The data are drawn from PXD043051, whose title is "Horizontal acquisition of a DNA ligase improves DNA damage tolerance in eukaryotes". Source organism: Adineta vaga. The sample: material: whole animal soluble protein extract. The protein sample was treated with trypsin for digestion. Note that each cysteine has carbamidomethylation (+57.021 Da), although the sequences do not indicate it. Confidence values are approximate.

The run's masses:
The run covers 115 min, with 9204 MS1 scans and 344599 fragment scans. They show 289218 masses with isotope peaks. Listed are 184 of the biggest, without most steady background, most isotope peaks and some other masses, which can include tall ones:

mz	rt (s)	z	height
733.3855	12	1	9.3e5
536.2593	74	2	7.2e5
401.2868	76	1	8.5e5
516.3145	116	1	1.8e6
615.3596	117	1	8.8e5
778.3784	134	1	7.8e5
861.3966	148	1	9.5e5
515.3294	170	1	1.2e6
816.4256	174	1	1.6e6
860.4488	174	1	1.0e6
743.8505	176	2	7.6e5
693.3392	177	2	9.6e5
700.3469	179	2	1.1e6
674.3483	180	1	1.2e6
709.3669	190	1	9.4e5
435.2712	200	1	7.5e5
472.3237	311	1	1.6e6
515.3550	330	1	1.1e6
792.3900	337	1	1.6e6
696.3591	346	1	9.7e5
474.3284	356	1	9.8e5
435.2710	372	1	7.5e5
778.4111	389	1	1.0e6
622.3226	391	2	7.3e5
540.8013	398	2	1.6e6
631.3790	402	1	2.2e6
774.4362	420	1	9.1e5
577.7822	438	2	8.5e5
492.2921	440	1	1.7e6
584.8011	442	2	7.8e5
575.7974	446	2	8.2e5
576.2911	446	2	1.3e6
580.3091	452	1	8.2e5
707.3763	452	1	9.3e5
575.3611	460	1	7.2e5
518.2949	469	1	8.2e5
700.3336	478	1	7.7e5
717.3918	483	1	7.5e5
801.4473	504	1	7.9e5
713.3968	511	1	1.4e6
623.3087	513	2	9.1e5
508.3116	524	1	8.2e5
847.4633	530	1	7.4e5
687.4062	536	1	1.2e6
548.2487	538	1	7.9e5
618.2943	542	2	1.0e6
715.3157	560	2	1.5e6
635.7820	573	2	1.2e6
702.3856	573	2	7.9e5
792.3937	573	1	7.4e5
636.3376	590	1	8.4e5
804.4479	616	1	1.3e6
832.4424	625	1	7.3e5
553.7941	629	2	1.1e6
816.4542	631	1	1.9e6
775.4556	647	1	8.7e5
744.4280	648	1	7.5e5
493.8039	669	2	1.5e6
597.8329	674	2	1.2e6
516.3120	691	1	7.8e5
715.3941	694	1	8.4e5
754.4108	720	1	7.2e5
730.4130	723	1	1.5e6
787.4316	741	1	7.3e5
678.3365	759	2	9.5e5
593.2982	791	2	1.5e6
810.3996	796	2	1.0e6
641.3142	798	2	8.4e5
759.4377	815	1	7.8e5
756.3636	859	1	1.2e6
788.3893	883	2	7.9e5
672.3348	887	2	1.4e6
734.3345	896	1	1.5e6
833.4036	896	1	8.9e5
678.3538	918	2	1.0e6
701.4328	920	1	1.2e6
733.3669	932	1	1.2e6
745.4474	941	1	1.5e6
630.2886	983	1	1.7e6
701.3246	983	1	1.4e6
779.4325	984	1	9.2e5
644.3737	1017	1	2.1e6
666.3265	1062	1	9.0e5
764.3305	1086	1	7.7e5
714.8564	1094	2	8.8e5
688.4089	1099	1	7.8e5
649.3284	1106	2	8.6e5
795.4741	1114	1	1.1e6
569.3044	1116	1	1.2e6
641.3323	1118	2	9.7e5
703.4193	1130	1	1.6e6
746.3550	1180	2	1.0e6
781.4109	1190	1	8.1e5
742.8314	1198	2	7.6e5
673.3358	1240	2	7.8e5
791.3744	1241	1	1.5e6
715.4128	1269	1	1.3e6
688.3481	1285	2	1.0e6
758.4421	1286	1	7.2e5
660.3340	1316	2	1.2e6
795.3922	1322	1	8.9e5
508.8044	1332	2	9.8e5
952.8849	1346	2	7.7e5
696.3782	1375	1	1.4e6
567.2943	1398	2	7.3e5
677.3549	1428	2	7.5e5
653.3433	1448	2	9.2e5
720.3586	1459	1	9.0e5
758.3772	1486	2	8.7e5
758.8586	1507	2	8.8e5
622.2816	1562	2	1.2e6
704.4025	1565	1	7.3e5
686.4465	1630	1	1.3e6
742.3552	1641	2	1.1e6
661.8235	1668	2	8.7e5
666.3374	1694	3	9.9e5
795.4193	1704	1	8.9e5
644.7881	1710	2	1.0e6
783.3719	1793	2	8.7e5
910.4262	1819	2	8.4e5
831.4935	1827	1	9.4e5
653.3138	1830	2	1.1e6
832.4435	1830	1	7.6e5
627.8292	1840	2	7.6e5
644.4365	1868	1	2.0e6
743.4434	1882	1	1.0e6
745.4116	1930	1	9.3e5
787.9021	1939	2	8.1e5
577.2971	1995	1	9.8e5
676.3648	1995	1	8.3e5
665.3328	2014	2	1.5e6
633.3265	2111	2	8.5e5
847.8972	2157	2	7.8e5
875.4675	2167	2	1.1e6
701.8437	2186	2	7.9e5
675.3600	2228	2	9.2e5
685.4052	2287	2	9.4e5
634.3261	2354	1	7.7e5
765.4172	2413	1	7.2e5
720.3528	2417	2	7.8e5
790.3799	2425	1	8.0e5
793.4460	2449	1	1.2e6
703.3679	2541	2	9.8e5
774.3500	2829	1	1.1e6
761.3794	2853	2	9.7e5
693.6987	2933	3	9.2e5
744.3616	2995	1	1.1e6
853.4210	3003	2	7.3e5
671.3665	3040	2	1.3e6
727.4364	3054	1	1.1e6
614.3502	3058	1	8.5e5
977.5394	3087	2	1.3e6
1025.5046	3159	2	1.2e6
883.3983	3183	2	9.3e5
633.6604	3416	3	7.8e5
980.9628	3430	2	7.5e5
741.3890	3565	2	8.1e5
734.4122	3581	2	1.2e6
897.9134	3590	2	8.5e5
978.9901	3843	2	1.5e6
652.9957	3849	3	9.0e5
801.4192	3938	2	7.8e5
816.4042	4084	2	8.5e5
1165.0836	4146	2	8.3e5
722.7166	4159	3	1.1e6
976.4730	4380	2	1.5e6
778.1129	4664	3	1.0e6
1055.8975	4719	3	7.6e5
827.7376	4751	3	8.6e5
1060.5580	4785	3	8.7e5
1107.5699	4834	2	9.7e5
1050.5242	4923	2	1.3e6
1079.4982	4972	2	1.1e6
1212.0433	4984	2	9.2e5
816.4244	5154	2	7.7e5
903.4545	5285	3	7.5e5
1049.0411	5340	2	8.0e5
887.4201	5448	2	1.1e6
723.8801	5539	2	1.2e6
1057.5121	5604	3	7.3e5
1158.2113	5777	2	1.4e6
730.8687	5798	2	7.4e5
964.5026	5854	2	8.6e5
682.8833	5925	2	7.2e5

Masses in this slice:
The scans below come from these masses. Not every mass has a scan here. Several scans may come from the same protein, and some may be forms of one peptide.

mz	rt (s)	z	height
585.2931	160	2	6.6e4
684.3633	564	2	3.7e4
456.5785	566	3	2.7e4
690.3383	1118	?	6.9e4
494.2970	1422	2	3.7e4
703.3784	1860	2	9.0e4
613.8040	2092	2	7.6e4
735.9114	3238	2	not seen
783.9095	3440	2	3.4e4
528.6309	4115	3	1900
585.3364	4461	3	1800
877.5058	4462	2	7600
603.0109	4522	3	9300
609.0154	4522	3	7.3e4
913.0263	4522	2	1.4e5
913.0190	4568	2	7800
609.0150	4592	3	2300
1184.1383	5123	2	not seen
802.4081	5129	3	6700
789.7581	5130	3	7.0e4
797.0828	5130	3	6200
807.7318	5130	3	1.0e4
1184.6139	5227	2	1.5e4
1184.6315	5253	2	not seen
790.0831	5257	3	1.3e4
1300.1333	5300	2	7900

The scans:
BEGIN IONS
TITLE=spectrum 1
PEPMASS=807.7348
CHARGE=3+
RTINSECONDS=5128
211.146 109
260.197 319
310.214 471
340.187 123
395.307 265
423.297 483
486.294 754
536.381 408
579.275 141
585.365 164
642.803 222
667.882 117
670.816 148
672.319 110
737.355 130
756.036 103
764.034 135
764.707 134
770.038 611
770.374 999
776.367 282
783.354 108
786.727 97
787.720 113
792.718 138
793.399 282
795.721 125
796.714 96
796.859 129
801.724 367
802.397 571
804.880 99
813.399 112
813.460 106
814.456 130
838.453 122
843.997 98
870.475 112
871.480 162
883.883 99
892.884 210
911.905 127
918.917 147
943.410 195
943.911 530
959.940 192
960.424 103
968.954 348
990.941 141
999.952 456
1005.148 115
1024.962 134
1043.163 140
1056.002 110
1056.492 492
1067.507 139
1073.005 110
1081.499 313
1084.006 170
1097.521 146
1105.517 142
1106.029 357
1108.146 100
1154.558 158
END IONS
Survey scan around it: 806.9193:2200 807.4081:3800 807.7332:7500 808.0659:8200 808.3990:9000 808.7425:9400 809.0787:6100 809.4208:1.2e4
Best match: LPVILTTSFEQGP(+15.99)NGPMVPELK + a calcium ion in place of two protons (+37.947 Da) (site open)
Certainty: low, 40%
Next best: something unlisted, low, 60%
Fragment assignments:
ion	m/z
b2	211.146
y2	260.197
b3	310.214
internal PEL	340.187
b4	423.297
y4	486.294
b5	536.381
y5	585.365
precursor-H2O+++	801.724
y7	813.460
y8	870.475
y16-H2O++	883.883
y16++	892.884
y17++	943.410
y18-H2O++	990.941
y18++	999.952
y19++	1056.492
y20-NH3++	1097.521
y20++	1106.029
y21++	1154.558

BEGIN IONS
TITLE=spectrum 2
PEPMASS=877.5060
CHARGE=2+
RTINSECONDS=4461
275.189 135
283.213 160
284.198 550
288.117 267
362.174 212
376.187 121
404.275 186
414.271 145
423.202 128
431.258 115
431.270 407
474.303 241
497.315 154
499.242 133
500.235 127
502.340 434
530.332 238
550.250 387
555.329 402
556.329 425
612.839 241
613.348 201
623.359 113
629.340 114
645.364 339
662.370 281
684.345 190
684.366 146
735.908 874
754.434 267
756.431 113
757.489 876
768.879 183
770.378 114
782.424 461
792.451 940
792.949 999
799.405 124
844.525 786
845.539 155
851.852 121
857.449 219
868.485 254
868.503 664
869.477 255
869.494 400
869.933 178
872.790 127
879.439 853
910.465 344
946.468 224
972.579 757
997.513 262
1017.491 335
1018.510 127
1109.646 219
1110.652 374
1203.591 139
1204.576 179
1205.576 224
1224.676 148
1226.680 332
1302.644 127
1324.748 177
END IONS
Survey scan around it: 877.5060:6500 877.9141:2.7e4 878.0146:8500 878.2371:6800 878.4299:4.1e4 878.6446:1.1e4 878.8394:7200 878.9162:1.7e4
Best match: AVLFVDHQSGLLSLVR
Certainty: high, 99%
Fragment assignments:
ion	m/z
b3	284.198
internal FVD	362.174
b4	431.270
y4	474.303
a5	502.340
b5	530.332
y10++	555.329
y11++	612.839
b6	645.364
y12++	662.370
b13++	684.366
y13++	735.908
y7	757.489
b7	782.424
y14++	792.451
y14++ 13C	792.949
y8	844.525
precursor-H2O++	868.503
b8	910.465
y9	972.579
b9	997.513
y10	1109.646
y11	1224.676

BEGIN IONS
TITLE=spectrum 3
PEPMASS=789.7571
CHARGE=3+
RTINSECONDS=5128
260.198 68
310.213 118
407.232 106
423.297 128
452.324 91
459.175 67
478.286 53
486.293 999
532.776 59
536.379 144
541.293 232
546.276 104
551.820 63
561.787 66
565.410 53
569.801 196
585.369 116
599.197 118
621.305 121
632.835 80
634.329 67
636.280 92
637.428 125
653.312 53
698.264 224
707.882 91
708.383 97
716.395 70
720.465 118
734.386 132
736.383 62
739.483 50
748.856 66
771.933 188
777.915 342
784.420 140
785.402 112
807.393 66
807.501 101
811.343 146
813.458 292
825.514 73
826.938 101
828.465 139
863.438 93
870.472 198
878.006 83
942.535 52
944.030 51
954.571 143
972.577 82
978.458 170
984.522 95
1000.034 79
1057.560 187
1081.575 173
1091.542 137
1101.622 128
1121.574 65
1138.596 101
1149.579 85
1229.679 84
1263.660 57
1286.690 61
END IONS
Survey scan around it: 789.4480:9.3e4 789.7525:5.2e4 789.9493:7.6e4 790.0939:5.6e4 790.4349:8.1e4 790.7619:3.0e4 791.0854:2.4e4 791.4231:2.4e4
Best match: LPVILTTSFEQGPNGPMVPELK
Certainty: medium, 70%
Next best: LPVILTTSFEQGPNGPMVPEIK, very low, 30%
Fragment assignments (best match):
ion	m/z
y2	260.198
b3	310.213
y7++	407.232
b4	423.297
y4	486.293
y10-NH3++	532.776
b5	536.379
y10++	541.293
y11++	569.801
y5	585.369
b6	637.428
y6	716.395
b7-H2O	720.465
b8-H2O	807.501
y7	813.458
b8	825.514
y8	870.472
b9-H2O	954.571
b9	972.577
y9	984.522
y10	1081.575
b10	1101.622
y11-NH3	1121.574
y11	1138.596
b11	1229.679
b12	1286.690

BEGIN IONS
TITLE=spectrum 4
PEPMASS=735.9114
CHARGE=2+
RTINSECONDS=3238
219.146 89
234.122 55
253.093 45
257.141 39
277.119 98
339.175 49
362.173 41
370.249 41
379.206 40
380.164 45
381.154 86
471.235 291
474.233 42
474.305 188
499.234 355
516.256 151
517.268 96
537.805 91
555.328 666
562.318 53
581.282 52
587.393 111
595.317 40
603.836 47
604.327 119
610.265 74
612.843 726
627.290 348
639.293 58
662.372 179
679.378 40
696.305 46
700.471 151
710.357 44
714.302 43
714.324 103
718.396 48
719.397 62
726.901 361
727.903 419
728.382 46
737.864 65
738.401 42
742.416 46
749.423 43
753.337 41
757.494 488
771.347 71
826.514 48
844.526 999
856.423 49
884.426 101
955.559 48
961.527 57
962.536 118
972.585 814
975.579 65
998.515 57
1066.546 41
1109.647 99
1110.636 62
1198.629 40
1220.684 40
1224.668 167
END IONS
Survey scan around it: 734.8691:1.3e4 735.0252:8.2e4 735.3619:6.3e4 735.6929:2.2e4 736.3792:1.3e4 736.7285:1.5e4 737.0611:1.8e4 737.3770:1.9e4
Against scan 2, the neutral mass is about 283.19 Da lighter. Recurring here: scan 2's y7, y8, y9, y10, y10++, y11, y11++ and y12++. Shifted by that mass: that scan's b6 to 362.173 (b3 here), b7 to 499.234 (b4 here), b8 to 627.290 (b5 here), b9 to 714.324 (b6 here).
Best match: FVDHQSGLLSLVR
Certainty: high, 99%
Fragment assignments:
ion	m/z
a2	219.146
internal DH	253.093
b3	362.173
y3-NH3	370.249
internal DHQ	381.154
a4	471.235
y4	474.305
b4	499.234
y10++	555.328
y5	587.393
y11-H2O++	603.836
y11-NH3++	604.327
b5-NH3	610.265
y11++	612.843
b5	627.290
y12++	662.372
b6-H2O	696.305
y6	700.471
b6	714.324
precursor-H2O++	726.901
b7-H2O	753.337
y7	757.494
b7	771.347
y8-H2O	826.514
y8	844.526
b8	884.426
y9-NH3	955.559
y9	972.585
b10-H2O	1066.546
y10	1109.647
y11	1224.668

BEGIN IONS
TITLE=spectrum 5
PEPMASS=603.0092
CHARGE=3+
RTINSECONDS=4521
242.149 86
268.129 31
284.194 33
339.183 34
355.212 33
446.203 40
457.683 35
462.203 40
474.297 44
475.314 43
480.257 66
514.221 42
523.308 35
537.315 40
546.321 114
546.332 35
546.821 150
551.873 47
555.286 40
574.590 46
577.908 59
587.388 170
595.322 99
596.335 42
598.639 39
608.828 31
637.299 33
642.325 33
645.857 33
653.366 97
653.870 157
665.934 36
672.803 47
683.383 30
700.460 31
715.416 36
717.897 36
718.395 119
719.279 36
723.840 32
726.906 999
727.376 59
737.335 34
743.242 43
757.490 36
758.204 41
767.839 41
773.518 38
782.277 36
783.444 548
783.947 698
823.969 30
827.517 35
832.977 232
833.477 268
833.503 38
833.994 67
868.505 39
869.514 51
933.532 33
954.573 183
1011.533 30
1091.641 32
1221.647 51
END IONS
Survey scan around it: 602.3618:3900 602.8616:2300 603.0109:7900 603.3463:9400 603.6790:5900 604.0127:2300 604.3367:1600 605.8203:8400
Compared with scan 4, the neutral mass is about 336.20 Da heavier. Shared peaks include that scan's y4, y5, y6 and y7.
Best match: AAVLFVDHQS(-18.01)GLLSLVR
Certainty: fairly high, 85%
Next best: something unlisted, very low, 15%
Fragment assignments:
ion	m/z
b3	242.149
y4	474.297
y10-H2O++	537.315
y10++	546.321
y10++ 13C	546.821
y5	587.388
y11-NH3++	595.322
y12++	653.366
y6	700.460
y13-H2O++	717.897
y13-NH3++	718.395
y13++	726.906
y7	757.490
y14++	783.444
y14++ 13C	783.947
y15-H2O++	823.969
y15++	832.977
y15++ 13C	833.477
y16++	868.505
y9	954.573
y10	1091.641

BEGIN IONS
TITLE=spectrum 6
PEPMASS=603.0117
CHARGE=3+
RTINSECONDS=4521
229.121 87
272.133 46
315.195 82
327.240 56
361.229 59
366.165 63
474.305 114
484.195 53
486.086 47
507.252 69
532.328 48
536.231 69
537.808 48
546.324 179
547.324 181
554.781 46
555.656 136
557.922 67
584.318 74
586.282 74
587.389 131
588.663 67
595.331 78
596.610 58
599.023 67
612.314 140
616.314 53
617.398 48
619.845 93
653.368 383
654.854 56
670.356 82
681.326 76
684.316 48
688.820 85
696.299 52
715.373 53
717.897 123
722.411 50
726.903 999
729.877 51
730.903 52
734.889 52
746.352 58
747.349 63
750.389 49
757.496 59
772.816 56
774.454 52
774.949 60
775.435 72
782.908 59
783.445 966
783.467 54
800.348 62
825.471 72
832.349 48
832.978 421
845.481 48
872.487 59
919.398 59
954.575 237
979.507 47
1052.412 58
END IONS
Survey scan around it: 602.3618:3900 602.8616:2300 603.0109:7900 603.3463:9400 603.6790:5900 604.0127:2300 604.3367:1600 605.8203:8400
Same precursor as scan 5 and at about the same time. Shared peaks include scan 5's y5, y7, y9, y10++, y12++, y13++, y14++ and y15++.
Best match: AAVLFVDHQS(-18.01)GLLSLVR
Certainty: fairly high, 85%
Next best: something unlisted, very low, 15%
Fragment assignments:
ion	m/z
y4	474.305
y10-NH3++	537.808
y10++	546.324
y15+++	555.656
y5	587.389
y12++	653.368
y13-H2O++	717.897
y13++	726.903
y7	757.496
y14++	783.445
y15++	832.978
y9	954.575

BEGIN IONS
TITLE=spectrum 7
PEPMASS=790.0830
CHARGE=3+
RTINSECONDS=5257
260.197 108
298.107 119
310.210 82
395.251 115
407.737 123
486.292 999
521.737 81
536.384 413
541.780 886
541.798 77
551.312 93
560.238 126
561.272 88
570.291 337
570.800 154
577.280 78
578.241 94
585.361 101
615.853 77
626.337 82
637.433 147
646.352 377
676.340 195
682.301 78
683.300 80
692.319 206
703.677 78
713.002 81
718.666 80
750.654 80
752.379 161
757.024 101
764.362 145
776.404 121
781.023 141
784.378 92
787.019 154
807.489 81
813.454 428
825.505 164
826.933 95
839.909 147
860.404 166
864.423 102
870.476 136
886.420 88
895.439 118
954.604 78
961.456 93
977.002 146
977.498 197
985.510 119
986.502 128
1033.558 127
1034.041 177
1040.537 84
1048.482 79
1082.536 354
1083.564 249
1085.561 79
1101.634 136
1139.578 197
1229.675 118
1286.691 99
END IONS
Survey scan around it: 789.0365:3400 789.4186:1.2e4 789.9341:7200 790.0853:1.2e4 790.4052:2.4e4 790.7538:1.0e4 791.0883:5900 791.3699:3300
Best match: LPVILTTSFEQGPN(+0.98)GPMVPELK
Certainty: medium, 70%
Next best: LPVILTTSFEQGPN(+0.98)GPMVPEIK, very low, 30%
Fragment assignments (best match):
ion	m/z
y2	260.197
b3	310.210
y4	486.292
b5	536.384
y10++	541.780
y11++	570.291
y5	585.361
b6	637.433
b8-H2O	807.489
y7	813.454
b8	825.505
y8	870.476
y9	985.510
b10	1101.634
y11	1139.578
b11	1229.675
b12	1286.691

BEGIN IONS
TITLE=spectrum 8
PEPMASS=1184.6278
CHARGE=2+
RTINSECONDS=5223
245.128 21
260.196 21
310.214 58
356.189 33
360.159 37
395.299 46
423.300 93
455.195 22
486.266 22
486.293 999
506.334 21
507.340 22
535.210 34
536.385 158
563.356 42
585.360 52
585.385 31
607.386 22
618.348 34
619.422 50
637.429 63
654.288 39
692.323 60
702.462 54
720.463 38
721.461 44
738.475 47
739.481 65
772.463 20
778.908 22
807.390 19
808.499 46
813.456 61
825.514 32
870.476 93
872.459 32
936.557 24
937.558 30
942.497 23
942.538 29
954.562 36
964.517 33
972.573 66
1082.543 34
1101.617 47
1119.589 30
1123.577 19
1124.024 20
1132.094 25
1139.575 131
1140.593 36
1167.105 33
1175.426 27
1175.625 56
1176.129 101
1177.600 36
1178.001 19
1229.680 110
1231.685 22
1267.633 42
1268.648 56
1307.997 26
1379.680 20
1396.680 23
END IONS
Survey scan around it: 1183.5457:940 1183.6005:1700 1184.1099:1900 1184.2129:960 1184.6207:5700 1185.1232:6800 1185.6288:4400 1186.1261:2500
Best match: LPVILTTSFEQGPN(+0.98)GPMVPELK
Certainty: medium, 70%
Next best: LPVILTTSFEQGPN(+0.98)GPMVPEIK, very low, 30%
Fragment assignments (best match):
ion	m/z
y2	260.196
b3	310.214
a4	395.299
b4	423.300
y4	486.293
b5	536.385
y5	585.360
b6-H2O	619.422
b6	637.429
b7-H2O	720.463
b7	738.475
y15-NH3++	807.390
y7	813.456
b8	825.514
y8	870.476
b9-H2O	954.562
b9	972.573
y10	1082.543
b10	1101.617
y11	1139.575
precursor-H2O++	1175.625
precursor-NH3++	1176.129
b11	1229.680
y12	1267.633
y13	1396.680

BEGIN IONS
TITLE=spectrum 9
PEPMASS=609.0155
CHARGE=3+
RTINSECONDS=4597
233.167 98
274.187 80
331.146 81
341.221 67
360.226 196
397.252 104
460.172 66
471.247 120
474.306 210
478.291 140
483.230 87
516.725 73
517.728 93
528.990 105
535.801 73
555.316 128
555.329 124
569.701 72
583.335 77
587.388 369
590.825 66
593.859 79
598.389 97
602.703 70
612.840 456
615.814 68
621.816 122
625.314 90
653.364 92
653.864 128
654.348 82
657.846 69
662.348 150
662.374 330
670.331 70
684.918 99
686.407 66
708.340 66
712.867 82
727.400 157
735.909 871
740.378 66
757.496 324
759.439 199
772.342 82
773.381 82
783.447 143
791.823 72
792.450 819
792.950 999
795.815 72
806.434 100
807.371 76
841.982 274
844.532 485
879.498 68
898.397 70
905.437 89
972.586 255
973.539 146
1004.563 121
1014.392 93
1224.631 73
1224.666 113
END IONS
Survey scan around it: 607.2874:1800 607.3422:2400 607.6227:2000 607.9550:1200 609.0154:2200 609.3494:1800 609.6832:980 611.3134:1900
Relative to scan 6, the neutral mass is about 18.01 Da heavier. The peaks in common include that scan's y4, y5 and y7. Shifted by that mass, divided by the ion's charge: that scan's y9 to 972.586, y10++ to 555.329, y12++ to 662.374, y13++ to 735.909, y14++ to 792.450.
Best match: AAVLFVDHQSGLLSLVR
Certainty: high, 99%
Fragment assignments:
ion	m/z
y2	274.187
internal VLF	360.226
y4	474.306
y10++	555.329
y5	587.388
y11++	612.840
y12-H2O++	653.364
y12-NH3++	653.864
y12++	662.374
y13-NH3++	727.400
y13++	735.909
y7	757.496
y14-H2O++	783.447
y14++	792.450
y14++ 13C	792.950
y15++	841.982
y8	844.532
y9	972.586
y11	1224.666

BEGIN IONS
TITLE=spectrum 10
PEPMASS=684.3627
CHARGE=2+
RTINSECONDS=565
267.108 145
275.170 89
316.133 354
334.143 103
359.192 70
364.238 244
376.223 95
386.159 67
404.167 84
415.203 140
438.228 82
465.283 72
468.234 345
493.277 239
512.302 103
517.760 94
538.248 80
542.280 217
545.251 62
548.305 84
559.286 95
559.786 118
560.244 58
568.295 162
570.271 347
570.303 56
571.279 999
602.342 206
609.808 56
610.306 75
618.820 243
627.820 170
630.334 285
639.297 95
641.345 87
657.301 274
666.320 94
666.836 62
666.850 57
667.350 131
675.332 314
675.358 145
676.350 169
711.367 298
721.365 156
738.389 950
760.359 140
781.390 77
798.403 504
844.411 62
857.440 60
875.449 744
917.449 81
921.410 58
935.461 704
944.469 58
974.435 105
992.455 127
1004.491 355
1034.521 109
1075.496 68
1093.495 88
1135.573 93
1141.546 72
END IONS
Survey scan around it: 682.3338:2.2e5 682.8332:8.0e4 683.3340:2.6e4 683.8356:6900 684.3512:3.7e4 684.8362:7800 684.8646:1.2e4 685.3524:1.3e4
Best match: LLHEHPESLHR
Certainty: high, 99%
Fragment assignments:
ion	m/z
internal HE	267.108
b3	364.238
internal HEH-H2O	386.159
internal HEH	404.167
y7++	438.228
a4	465.283
b4	493.277
y9++	571.279
a5	602.342
y10-H2O++	618.820
y10++	627.820
b5	630.334
precursor-H2O++	675.358
y6-NH3	721.365
y6	738.389
y7-H2O	857.440
y7	875.449
y8	1004.491
y9	1141.546

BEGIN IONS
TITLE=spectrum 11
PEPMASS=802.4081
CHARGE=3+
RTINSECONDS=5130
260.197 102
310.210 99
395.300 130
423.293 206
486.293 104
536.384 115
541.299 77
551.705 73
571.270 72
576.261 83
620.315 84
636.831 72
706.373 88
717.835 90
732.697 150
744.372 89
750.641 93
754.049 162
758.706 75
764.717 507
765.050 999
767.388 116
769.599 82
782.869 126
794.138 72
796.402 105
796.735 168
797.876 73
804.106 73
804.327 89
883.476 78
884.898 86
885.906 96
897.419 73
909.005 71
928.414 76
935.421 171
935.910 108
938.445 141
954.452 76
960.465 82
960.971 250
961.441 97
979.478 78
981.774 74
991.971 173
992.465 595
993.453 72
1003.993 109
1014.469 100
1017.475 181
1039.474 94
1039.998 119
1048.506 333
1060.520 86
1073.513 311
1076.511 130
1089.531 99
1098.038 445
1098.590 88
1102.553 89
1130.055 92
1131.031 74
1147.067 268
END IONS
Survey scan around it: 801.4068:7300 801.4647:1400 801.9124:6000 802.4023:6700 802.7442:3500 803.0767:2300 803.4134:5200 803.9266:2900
Best match: LPVILTTSFEQGPNGPMVPELK with a calcium ion in place of two protons (+37.947 Da); the site is not settled
Certainty: very low, 30%
Next best: LPVILTTSFEQGPNGPMVPEIK plus a calcium ion in place of two protons (+37.947 Da), site not determined, very low, 10%; something unlisted, low, 60%
Fragment assignments (best match):
ion	m/z
y2	260.197
b3	310.210
a4	395.300
b4	423.293
y4	486.293
b5	536.384
y10++	541.299
y21+++	764.717
y21+++ 13C	765.050
precursor-H2O+++	796.402
precursor-NH3+++	796.735
y16++	884.898
y17++	935.421
y18++	991.971
y19-NH3++	1039.998
y19++	1048.506
y20-NH3++	1089.531
y20++	1098.038

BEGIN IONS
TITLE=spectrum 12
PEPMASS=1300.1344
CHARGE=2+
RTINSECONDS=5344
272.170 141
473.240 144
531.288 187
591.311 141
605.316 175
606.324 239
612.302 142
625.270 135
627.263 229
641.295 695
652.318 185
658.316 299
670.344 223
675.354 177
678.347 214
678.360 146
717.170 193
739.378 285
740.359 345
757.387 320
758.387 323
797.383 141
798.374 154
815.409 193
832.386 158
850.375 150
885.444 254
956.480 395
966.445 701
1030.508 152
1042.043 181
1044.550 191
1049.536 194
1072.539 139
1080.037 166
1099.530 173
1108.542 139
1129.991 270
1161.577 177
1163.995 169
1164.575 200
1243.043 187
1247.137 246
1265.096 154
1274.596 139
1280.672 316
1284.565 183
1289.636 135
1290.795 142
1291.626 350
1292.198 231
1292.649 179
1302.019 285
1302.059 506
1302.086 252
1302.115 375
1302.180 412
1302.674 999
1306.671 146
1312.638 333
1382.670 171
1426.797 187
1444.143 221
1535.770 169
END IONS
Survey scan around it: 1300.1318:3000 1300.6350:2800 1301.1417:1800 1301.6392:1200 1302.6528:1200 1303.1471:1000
Best match: IGNTGSQVGAANFAFVVCQSIEMAK
Certainty: fairly high, 90%
Fragment assignments:
ion	m/z
y5	591.311
b7-NH3	641.295
b7	658.316
y6	678.347
b8-H2O	739.378
b8-NH3	740.359
b8	757.387
b9-NH3	797.383
b10	885.444
b11	956.480
y8	966.445
y10	1164.575
precursor-NH3++	1291.626
y12	1382.670

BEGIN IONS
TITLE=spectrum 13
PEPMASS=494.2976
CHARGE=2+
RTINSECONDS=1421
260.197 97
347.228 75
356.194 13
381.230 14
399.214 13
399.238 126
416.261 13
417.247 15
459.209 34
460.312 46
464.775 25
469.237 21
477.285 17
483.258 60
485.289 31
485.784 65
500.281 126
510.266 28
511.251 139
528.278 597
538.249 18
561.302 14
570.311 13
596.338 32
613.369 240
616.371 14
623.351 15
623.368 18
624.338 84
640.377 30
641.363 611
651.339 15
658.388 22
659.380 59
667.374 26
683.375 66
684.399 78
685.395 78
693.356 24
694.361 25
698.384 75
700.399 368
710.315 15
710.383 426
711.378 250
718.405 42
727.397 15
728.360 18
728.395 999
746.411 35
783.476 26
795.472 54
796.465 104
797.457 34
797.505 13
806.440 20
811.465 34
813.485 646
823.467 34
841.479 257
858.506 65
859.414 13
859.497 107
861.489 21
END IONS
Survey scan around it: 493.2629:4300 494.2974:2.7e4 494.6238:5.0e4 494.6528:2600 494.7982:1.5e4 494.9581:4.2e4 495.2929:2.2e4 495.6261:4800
Best match: RIEELSLK
Certainty: high, 99%
Fragment assignments:
ion	m/z
y2	260.197
y3	347.228
b3	399.238
internal EELS	459.209
y4	460.312
precursor-H2O++	485.289
precursor-NH3++	485.784
a4	500.281
b4-H2O	510.266
b4-NH3	511.251
b4	528.278
a5	613.369
b5-H2O	623.351
b5-NH3	624.338
b5	641.363
a6	700.399
b6-H2O	710.383
y6	718.405
b6	728.395
a7	813.485
b7-H2O	823.467
b7	841.479

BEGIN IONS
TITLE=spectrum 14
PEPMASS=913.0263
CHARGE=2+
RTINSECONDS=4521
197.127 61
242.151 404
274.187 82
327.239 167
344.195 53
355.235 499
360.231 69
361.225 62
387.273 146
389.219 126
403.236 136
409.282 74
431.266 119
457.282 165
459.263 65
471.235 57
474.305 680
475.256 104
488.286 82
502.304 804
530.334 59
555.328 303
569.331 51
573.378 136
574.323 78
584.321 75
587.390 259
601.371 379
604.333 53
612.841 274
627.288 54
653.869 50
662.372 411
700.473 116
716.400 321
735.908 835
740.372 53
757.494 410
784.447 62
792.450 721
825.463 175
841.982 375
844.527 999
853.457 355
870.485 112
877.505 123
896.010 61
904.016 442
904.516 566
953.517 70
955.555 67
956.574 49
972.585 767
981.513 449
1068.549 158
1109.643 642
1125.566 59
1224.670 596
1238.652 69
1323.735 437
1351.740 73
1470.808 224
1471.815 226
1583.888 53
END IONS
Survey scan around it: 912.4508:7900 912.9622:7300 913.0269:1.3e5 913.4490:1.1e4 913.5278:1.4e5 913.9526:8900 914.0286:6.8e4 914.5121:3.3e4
Same neutral mass as scan 9, in a different charge state. Shared peaks include that scan's y9, y10++, y11, y11++, y12++, y13++, y14++ and y15++.
Best match: AAVLFVDHQSGLLSLVR
Certainty: high, 99%
Fragment assignments:
ion	m/z
b3	242.151
y2	274.187
a4	327.239
b4	355.235
internal VLF	360.231
y3	387.273
internal AVLF	431.266
y4-NH3	457.282
y4	474.305
internal LFVD	475.256
b5	502.304
y10++	555.328
a6	573.378
y5	587.390
b6	601.371
y11++	612.841
y12++	662.372
y6	700.473
b7	716.400
y13++	735.908
y7	757.494
y14++	792.450
a8	825.463
y15++	841.982
y8	844.527
b8	853.457
y16++	877.505
precursor-H2O++	904.016
precursor-NH3++	904.516
a9	953.517
y9-NH3	955.555
y9	972.585
b9	981.513
b10	1068.549
y10	1109.643
b11	1125.566
y11	1224.670
b12	1238.652
y12	1323.735
b13	1351.740
y13	1470.808
y13 13C	1471.815
y14	1583.888

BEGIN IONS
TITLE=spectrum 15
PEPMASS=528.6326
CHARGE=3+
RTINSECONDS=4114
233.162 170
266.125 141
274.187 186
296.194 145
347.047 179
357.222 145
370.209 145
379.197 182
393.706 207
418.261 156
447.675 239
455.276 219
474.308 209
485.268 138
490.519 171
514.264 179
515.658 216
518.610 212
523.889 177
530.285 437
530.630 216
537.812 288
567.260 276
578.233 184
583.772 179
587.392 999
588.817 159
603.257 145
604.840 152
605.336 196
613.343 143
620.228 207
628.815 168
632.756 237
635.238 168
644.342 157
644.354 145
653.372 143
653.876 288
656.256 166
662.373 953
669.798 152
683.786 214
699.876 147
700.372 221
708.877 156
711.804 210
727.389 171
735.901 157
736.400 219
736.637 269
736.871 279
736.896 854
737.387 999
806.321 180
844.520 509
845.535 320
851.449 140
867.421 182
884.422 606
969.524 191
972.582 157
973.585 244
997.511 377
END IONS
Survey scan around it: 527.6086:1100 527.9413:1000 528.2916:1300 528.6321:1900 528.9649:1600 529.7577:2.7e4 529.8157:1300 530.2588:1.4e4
Relative to scan 4, this peptide measures about 113.07 Da heavier. Recurring here: that scan's y4, y5, y8, y9 and y12++. Moved by the same mass: scan 4's b7 to 884.422 (b8 here), b8 to 997.511 (b9 here).
Best match: LFVDHQSGLLSLVR
Certainty: high, 99%
Fragment assignments:
ion	m/z
a2	233.162
y2	274.187
y4	474.308
y5	587.392
y12-H2O++	653.372
y12++	662.373
y13-NH3++	727.389
y13++	735.901
y13++ 13C	736.400
y8	844.520
b8	884.422
y9	972.582
b9	997.511

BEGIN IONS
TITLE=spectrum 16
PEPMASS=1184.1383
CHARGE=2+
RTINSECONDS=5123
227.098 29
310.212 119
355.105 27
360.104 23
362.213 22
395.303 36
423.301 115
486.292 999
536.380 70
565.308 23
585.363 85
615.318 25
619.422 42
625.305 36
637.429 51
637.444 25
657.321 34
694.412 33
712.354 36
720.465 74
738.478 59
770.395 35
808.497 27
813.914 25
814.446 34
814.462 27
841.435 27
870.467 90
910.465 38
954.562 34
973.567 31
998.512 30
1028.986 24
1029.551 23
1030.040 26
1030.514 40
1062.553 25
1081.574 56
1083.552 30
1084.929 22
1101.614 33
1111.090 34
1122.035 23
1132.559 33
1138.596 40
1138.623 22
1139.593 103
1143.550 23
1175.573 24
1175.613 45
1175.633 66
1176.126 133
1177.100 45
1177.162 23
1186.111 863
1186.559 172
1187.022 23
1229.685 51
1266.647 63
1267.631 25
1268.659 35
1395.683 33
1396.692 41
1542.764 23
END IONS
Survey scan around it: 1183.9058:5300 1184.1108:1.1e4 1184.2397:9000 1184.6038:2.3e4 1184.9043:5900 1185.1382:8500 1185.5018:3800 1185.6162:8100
Best match: LPVILTTSFEQGPNGPMVPELK
Certainty: medium, 70%
Next best: LPVILTTSFEQGPNGPMVPEIK, very low, 30%
Fragment assignments (best match):
ion	m/z
b3	310.212
a4	395.303
b4	423.301
y4	486.292
b5	536.380
y5	585.363
b6-H2O	619.422
y12-NH3++	625.305
b6	637.429
b7-H2O	720.465
b7	738.478
y8	870.467
b9-H2O	954.562
y19++	1029.551
y10	1081.574
b10	1101.614
y11	1138.596
precursor-NH3++	1175.613
b11	1229.685
y12	1266.647
y13	1395.683
y13 13C	1396.692
y14	1542.764

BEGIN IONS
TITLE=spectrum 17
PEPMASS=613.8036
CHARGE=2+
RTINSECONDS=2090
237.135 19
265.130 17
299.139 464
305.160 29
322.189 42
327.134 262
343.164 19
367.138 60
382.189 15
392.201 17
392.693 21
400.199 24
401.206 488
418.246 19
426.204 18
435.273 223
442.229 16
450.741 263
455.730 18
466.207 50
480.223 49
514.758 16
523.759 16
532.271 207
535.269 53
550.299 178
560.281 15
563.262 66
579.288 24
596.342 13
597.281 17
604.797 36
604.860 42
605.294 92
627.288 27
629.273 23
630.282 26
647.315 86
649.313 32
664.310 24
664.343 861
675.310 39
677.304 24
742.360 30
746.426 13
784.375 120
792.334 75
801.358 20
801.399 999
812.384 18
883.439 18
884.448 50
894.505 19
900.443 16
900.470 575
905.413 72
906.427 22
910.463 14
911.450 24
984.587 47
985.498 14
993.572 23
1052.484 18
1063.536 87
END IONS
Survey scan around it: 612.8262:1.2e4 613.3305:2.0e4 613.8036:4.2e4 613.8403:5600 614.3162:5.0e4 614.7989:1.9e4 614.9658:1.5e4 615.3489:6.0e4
Best match: YYVHNDIFR
Certainty: high, 99%
Fragment assignments:
ion	m/z
internal VH	237.135
a2	299.139
y2-NH3	305.160
y2	322.189
b2	327.134
internal NDI	343.164
internal HND	367.138
y6-H2O++	392.201
y6-NH3++	392.693
internal YVH	400.199
y6++	401.206
y3-NH3	418.246
b3	426.204
y3	435.273
y7-NH3++	442.229
y7++	450.741
internal VHND	466.207
internal HNDI	480.223
y8-NH3++	523.759
y8++	532.271
a4	535.269
y4	550.299
b4	563.262
precursor-H2O++	604.797
precursor-NH3++	605.294
y5-NH3	647.315
a5	649.313
y5	664.343
b5	677.304
y6-NH3	784.375
b6	792.334
y6	801.399
y7-NH3	883.439
y7	900.470
b7	905.413
b8	1052.484
y8	1063.536

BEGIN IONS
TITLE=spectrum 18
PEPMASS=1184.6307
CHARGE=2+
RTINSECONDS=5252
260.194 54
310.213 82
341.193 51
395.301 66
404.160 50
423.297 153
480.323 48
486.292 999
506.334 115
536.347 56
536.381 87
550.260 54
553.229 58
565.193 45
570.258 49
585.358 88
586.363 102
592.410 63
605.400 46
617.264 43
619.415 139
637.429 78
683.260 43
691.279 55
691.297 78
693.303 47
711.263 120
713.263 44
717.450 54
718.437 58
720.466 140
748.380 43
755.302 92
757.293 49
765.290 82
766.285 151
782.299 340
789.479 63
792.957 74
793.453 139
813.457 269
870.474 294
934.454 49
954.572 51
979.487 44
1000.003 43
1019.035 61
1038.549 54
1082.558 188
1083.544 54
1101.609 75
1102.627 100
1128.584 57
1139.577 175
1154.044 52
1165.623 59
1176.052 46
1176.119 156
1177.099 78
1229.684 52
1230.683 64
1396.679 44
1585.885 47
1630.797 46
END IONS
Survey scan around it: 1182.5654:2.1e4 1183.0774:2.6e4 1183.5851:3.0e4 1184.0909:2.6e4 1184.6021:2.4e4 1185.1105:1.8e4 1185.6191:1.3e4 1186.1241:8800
Best match: LPVILTTSFEQGPN(+0.98)GPMVPELK
Certainty: medium, 70%
Next best: LPVILTTSFEQGPN(+0.98)GPMVPEIK, very low, 30%
Fragment assignments (best match):
ion	m/z
y2	260.194
b3	310.213
a4	395.301
b4	423.297
y4	486.292
b5	536.381
y5	585.358
b6-H2O	619.415
b6	637.429
b7-H2O	720.466
y7	813.457
y8	870.474
b9-H2O	954.572
y10	1082.558
b10	1101.609
y11	1139.577
precursor-NH3++	1176.119
b11	1229.684
b11 13C	1230.683
y13	1396.679
y15	1630.797

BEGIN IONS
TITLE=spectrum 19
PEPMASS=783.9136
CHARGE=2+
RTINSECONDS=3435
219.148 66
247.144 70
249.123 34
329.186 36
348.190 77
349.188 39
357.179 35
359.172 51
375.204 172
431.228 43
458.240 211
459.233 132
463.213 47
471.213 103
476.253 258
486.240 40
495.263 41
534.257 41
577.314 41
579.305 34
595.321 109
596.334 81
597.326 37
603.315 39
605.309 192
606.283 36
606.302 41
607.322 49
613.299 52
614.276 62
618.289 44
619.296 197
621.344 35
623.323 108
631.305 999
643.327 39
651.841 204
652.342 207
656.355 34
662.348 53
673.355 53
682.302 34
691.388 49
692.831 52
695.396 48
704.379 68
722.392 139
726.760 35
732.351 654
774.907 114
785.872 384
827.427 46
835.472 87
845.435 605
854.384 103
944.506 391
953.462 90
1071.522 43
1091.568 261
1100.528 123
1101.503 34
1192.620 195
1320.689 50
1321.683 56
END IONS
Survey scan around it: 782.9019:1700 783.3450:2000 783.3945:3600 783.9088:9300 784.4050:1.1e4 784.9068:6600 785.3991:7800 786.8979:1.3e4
Best match: FVQTFVLTPADNSK
Certainty: high, 99%
Fragment assignments:
ion	m/z
a2	219.148
b2	247.144
internal TF	249.123
y3	348.190
b3	375.204
b4-H2O	458.240
y4	463.213
b4	476.253
y5	534.257
a5	595.321
b5-H2O	605.309
b5-NH3	606.283
y6-H2O	613.299
y6-NH3	614.276
b5	623.323
y6	631.305
y12-H2O++	651.841
y12-NH3++	652.342
b6-H2O	704.379
b6	722.392
y7	732.351
precursor-H2O++	774.907
y8-H2O	827.427
b7	835.472
y8	845.435
y9	944.506
y10	1091.568
y11	1192.620
y12	1320.689
y12 13C	1321.683

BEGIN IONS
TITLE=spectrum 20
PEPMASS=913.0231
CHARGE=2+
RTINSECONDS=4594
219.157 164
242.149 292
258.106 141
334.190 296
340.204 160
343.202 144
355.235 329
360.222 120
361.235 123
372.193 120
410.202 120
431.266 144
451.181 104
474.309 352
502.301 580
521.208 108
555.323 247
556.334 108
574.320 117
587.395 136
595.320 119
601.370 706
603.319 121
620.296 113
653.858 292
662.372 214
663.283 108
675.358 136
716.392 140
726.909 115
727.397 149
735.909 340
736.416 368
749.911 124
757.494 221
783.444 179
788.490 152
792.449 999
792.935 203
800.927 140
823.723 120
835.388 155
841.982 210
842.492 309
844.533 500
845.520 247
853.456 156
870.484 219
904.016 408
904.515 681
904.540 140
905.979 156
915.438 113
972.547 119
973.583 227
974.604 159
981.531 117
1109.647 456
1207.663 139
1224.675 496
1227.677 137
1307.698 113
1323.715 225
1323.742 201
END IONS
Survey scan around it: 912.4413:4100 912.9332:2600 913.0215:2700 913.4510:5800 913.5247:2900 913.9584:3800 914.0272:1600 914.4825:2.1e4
Same precursor as scan 14. Recurring here: scan 14's y10, y10++, y11, y12, y12++, y13++, y14++ and y15++.
Best match: AAVLFVDHQSGLLSLVR
Certainty: high, 99%
Fragment assignments:
ion	m/z
b3	242.149
b4	355.235
internal AVLF	431.266
y4	474.309
b5	502.301
y10++	555.323
y5	587.395
b6	601.370
y12-NH3++	653.858
y12++	662.372
b7	716.392
y13-H2O++	726.909
y13-NH3++	727.397
y13++	735.909
y13++ 13C	736.416
y7	757.494
y14-H2O++	783.444
y14++	792.449
y15++	841.982
y8	844.533
b8	853.456
precursor-H2O++	904.016
precursor-NH3++	904.515
b9	981.531
y10	1109.647
y11-NH3	1207.663
y11	1224.675
y12	1323.742

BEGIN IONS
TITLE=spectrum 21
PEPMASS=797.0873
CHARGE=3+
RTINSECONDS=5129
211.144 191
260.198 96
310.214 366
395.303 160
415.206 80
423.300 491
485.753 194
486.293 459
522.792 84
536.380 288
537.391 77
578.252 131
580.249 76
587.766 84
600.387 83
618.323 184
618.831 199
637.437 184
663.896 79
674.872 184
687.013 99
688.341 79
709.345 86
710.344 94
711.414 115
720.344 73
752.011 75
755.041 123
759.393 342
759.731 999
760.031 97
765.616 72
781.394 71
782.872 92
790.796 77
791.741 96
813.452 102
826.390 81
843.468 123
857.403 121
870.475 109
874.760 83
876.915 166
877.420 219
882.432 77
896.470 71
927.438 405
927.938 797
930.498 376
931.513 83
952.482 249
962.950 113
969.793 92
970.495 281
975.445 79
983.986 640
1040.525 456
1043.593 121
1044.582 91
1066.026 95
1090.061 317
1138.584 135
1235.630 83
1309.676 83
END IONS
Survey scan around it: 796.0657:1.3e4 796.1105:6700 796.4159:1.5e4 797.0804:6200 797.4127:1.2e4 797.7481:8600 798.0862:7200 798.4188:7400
Best match: LPVILTTSFEQGPNGPMVPELK with a sodium ion in place of a proton (+21.982 Da) (unlocalised)
Certainty: medium, 65%
Next best: LPVILTTSFEQGPNGPMVPEIK with a sodium ion in place of a proton (+21.982 Da); the site is not settled, very low, 25%
Fragment assignments (best match):
ion	m/z
b2	211.144
y2	260.198
b3	310.214
a4	395.303
b4	423.300
y4	486.293
b5	536.380
b6	637.437
y13++	709.345
y21+++	759.393
y14++	782.872
y7	813.452
y15++	826.390
y8	870.475
y16++	876.915
y16++ 13C	877.420
y17++	927.438
y17++ 13C	927.938
y18++	983.986
y19++	1040.525
y20++	1090.061
y11	1138.584

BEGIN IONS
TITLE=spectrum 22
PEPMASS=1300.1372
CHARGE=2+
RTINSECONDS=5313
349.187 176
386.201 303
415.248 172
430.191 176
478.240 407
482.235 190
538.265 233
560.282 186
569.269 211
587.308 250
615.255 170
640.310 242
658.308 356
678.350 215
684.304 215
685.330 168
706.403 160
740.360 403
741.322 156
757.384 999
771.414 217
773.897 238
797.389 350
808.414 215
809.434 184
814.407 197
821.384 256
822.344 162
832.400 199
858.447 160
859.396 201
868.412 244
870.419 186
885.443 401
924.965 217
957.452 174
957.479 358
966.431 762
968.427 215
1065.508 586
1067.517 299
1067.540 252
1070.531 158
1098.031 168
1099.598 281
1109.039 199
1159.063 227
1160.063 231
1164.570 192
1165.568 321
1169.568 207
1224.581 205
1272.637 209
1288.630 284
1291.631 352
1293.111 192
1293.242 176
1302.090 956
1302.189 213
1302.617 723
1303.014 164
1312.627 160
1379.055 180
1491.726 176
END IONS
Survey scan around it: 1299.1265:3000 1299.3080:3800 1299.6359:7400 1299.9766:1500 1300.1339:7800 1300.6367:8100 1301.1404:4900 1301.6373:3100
Same precursor as scan 12. Recurring here: that scan's b7, b8, b10, y6, y8 and y10.
Best match: IGNTGSQVGAANFAFVVCQSIEMAK
Certainty: high, 99%
Fragment assignments:
ion	m/z
y3	349.187
b4	386.201
y4	478.240
b7-H2O	640.310
b7	658.308
y6	678.350
b8-NH3	740.360
b8	757.384
b9-NH3	797.389
b9	814.407
b10-NH3	868.412
b10	885.443
y8	966.431
y9	1065.508
b12	1070.531
y10	1164.570
b14	1288.630
precursor-NH3++	1291.631

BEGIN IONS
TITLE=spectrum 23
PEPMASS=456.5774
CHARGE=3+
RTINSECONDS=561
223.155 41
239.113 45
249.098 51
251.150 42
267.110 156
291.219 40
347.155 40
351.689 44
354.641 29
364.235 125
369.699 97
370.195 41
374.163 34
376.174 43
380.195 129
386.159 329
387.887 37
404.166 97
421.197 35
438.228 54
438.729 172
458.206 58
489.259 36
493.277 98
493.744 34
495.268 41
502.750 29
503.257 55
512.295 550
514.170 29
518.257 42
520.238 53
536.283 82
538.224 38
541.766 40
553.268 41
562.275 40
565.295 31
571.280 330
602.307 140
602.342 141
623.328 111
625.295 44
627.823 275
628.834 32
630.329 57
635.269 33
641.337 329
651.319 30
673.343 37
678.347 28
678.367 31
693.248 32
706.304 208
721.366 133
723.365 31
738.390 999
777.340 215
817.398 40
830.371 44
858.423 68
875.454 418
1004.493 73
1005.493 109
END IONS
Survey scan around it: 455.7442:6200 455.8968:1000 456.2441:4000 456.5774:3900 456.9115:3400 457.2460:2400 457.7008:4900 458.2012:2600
The same neutral mass as scan 10, at another charge and at about the same time. The peaks in common include that scan's b3, b4, y6, y7, y7++, y8, y9++ and y10++.
Best match: LLHEHPESLHR
Certainty: high, 99%
Fragment assignments:
ion	m/z
internal LH-CO	223.155
internal HE-CO	239.113
internal HE-H2O	249.098
internal LH	251.150
internal HE	267.110
b3	364.235
y6++	369.699
internal LHE	380.195
internal HEH-H2O	386.159
internal HEH	404.166
y7++	438.228
b4	493.277
y8-H2O++	493.744
y4-NH3	495.268
y8++	502.750
y4	512.295
y9-H2O++	562.275
y9++	571.280
y5-H2O	623.328
y10++	627.823
y5	641.337
y6-NH3	721.366
y6	738.390
y7-NH3	858.423
y7	875.454
y8	1004.493

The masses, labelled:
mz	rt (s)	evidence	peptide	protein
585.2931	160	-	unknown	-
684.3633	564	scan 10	LLHEHPESLHR	Uncharacterized protein (A0A813XBU4)
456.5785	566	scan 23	LLHEHPESLHR	Uncharacterized protein (A0A813XBU4)
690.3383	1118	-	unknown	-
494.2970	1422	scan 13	RIEELSLK	Uncharacterized protein (A0A813XBU4)
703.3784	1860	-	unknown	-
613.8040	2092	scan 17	YYVHNDIFR	Uncharacterized protein (A0A813XBU4)
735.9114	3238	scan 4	FVDHQSGLLSLVR	Isochorismatase-like domain-containing protein (A0A814PAB9)
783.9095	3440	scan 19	FVQTFVLTPADNSK	Uncharacterized protein (A0A813XBU4)
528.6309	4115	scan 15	LFVDHQSGLLSLVR	Isochorismatase-like domain-containing protein (A0A814PAB9)
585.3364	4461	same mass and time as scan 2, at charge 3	AVLFVDHQSGLLSLVR	Isochorismatase-like domain-containing protein (A0A814PAB9)
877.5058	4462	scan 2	AVLFVDHQSGLLSLVR	Isochorismatase-like domain-containing protein (A0A814PAB9)
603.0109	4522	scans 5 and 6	AAVLFVDHQS(-18.01)GLLSLVR	Isochorismatase-like domain-containing protein (A0A814PAB9)
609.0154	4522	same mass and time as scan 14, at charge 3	AAVLFVDHQSGLLSLVR	Isochorismatase-like domain-containing protein (A0A814PAB9)
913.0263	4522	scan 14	AAVLFVDHQSGLLSLVR	Isochorismatase-like domain-containing protein (A0A814PAB9)
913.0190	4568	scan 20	AAVLFVDHQSGLLSLVR	Isochorismatase-like domain-containing protein (A0A814PAB9)
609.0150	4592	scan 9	AAVLFVDHQSGLLSLVR	Isochorismatase-like domain-containing protein (A0A814PAB9)
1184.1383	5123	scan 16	LPVILTTSFEQGPNGPMVPELK (I or L uncertain)	Isochorismatase-like domain-containing protein (A0A814PAB9)
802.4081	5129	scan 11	LPVILTTSFEQGPNGPMVPELK and a calcium ion in place of two protons (+37.947 Da), position not fixed by the fragments (only a guess)	Isochorismatase-like domain-containing protein (A0A814PAB9), if the peptide is right
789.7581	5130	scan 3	LPVILTTSFEQGPNGPMVPELK (I or L uncertain)	Isochorismatase-like domain-containing protein (A0A814PAB9)
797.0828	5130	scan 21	LPVILTTSFEQGPNGPMVPELK with a sodium ion in place of a proton (+21.982 Da) (unlocalised) (I or L uncertain)	Isochorismatase-like domain-containing protein (A0A814PAB9)
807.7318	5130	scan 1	LPVILTTSFEQGP(+15.99)NGPMVPELK, carrying a calcium ion in place of two protons (+37.947 Da) at an undetermined site (only a guess)	Isochorismatase-like domain-containing protein (A0A814PAB9), if the peptide is right
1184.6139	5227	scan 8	LPVILTTSFEQGPN(+0.98)GPMVPELK (I or L uncertain)	Isochorismatase-like domain-containing protein (A0A814PAB9)
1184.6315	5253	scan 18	LPVILTTSFEQGPN(+0.98)GPMVPELK (I or L uncertain)	Isochorismatase-like domain-containing protein (A0A814PAB9)
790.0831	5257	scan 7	LPVILTTSFEQGPN(+0.98)GPMVPELK (I or L uncertain)	Isochorismatase-like domain-containing protein (A0A814PAB9)
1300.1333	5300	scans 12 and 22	IGNTGSQVGAANFAFVVCQSIEMAK	Uncharacterized protein (A0A813XBU4)

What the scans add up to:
- Scans 2, 3, 4, 5, 6, 7, 8, 9, 14, 15, 16, 18, 20 and 21: 5 peptides of Isochorismatase-like domain-containing protein (EDS130_LOCUS29254, A0A814PAB9, Adineta ricciae). These scans cover residues 13-29 and 52-73 of its 208 residues. Scans 1 and 11 may belong here too.
- Scans 10, 12, 13, 17, 19, 22 and 23: 5 peptides of Uncharacterized protein (BJG266_LOCUS8487, A0A813XBU4, Adineta steineri). These scans cover residues 28-38, 64-71, 115-128, 131-139 and 375-399 of its 475 residues.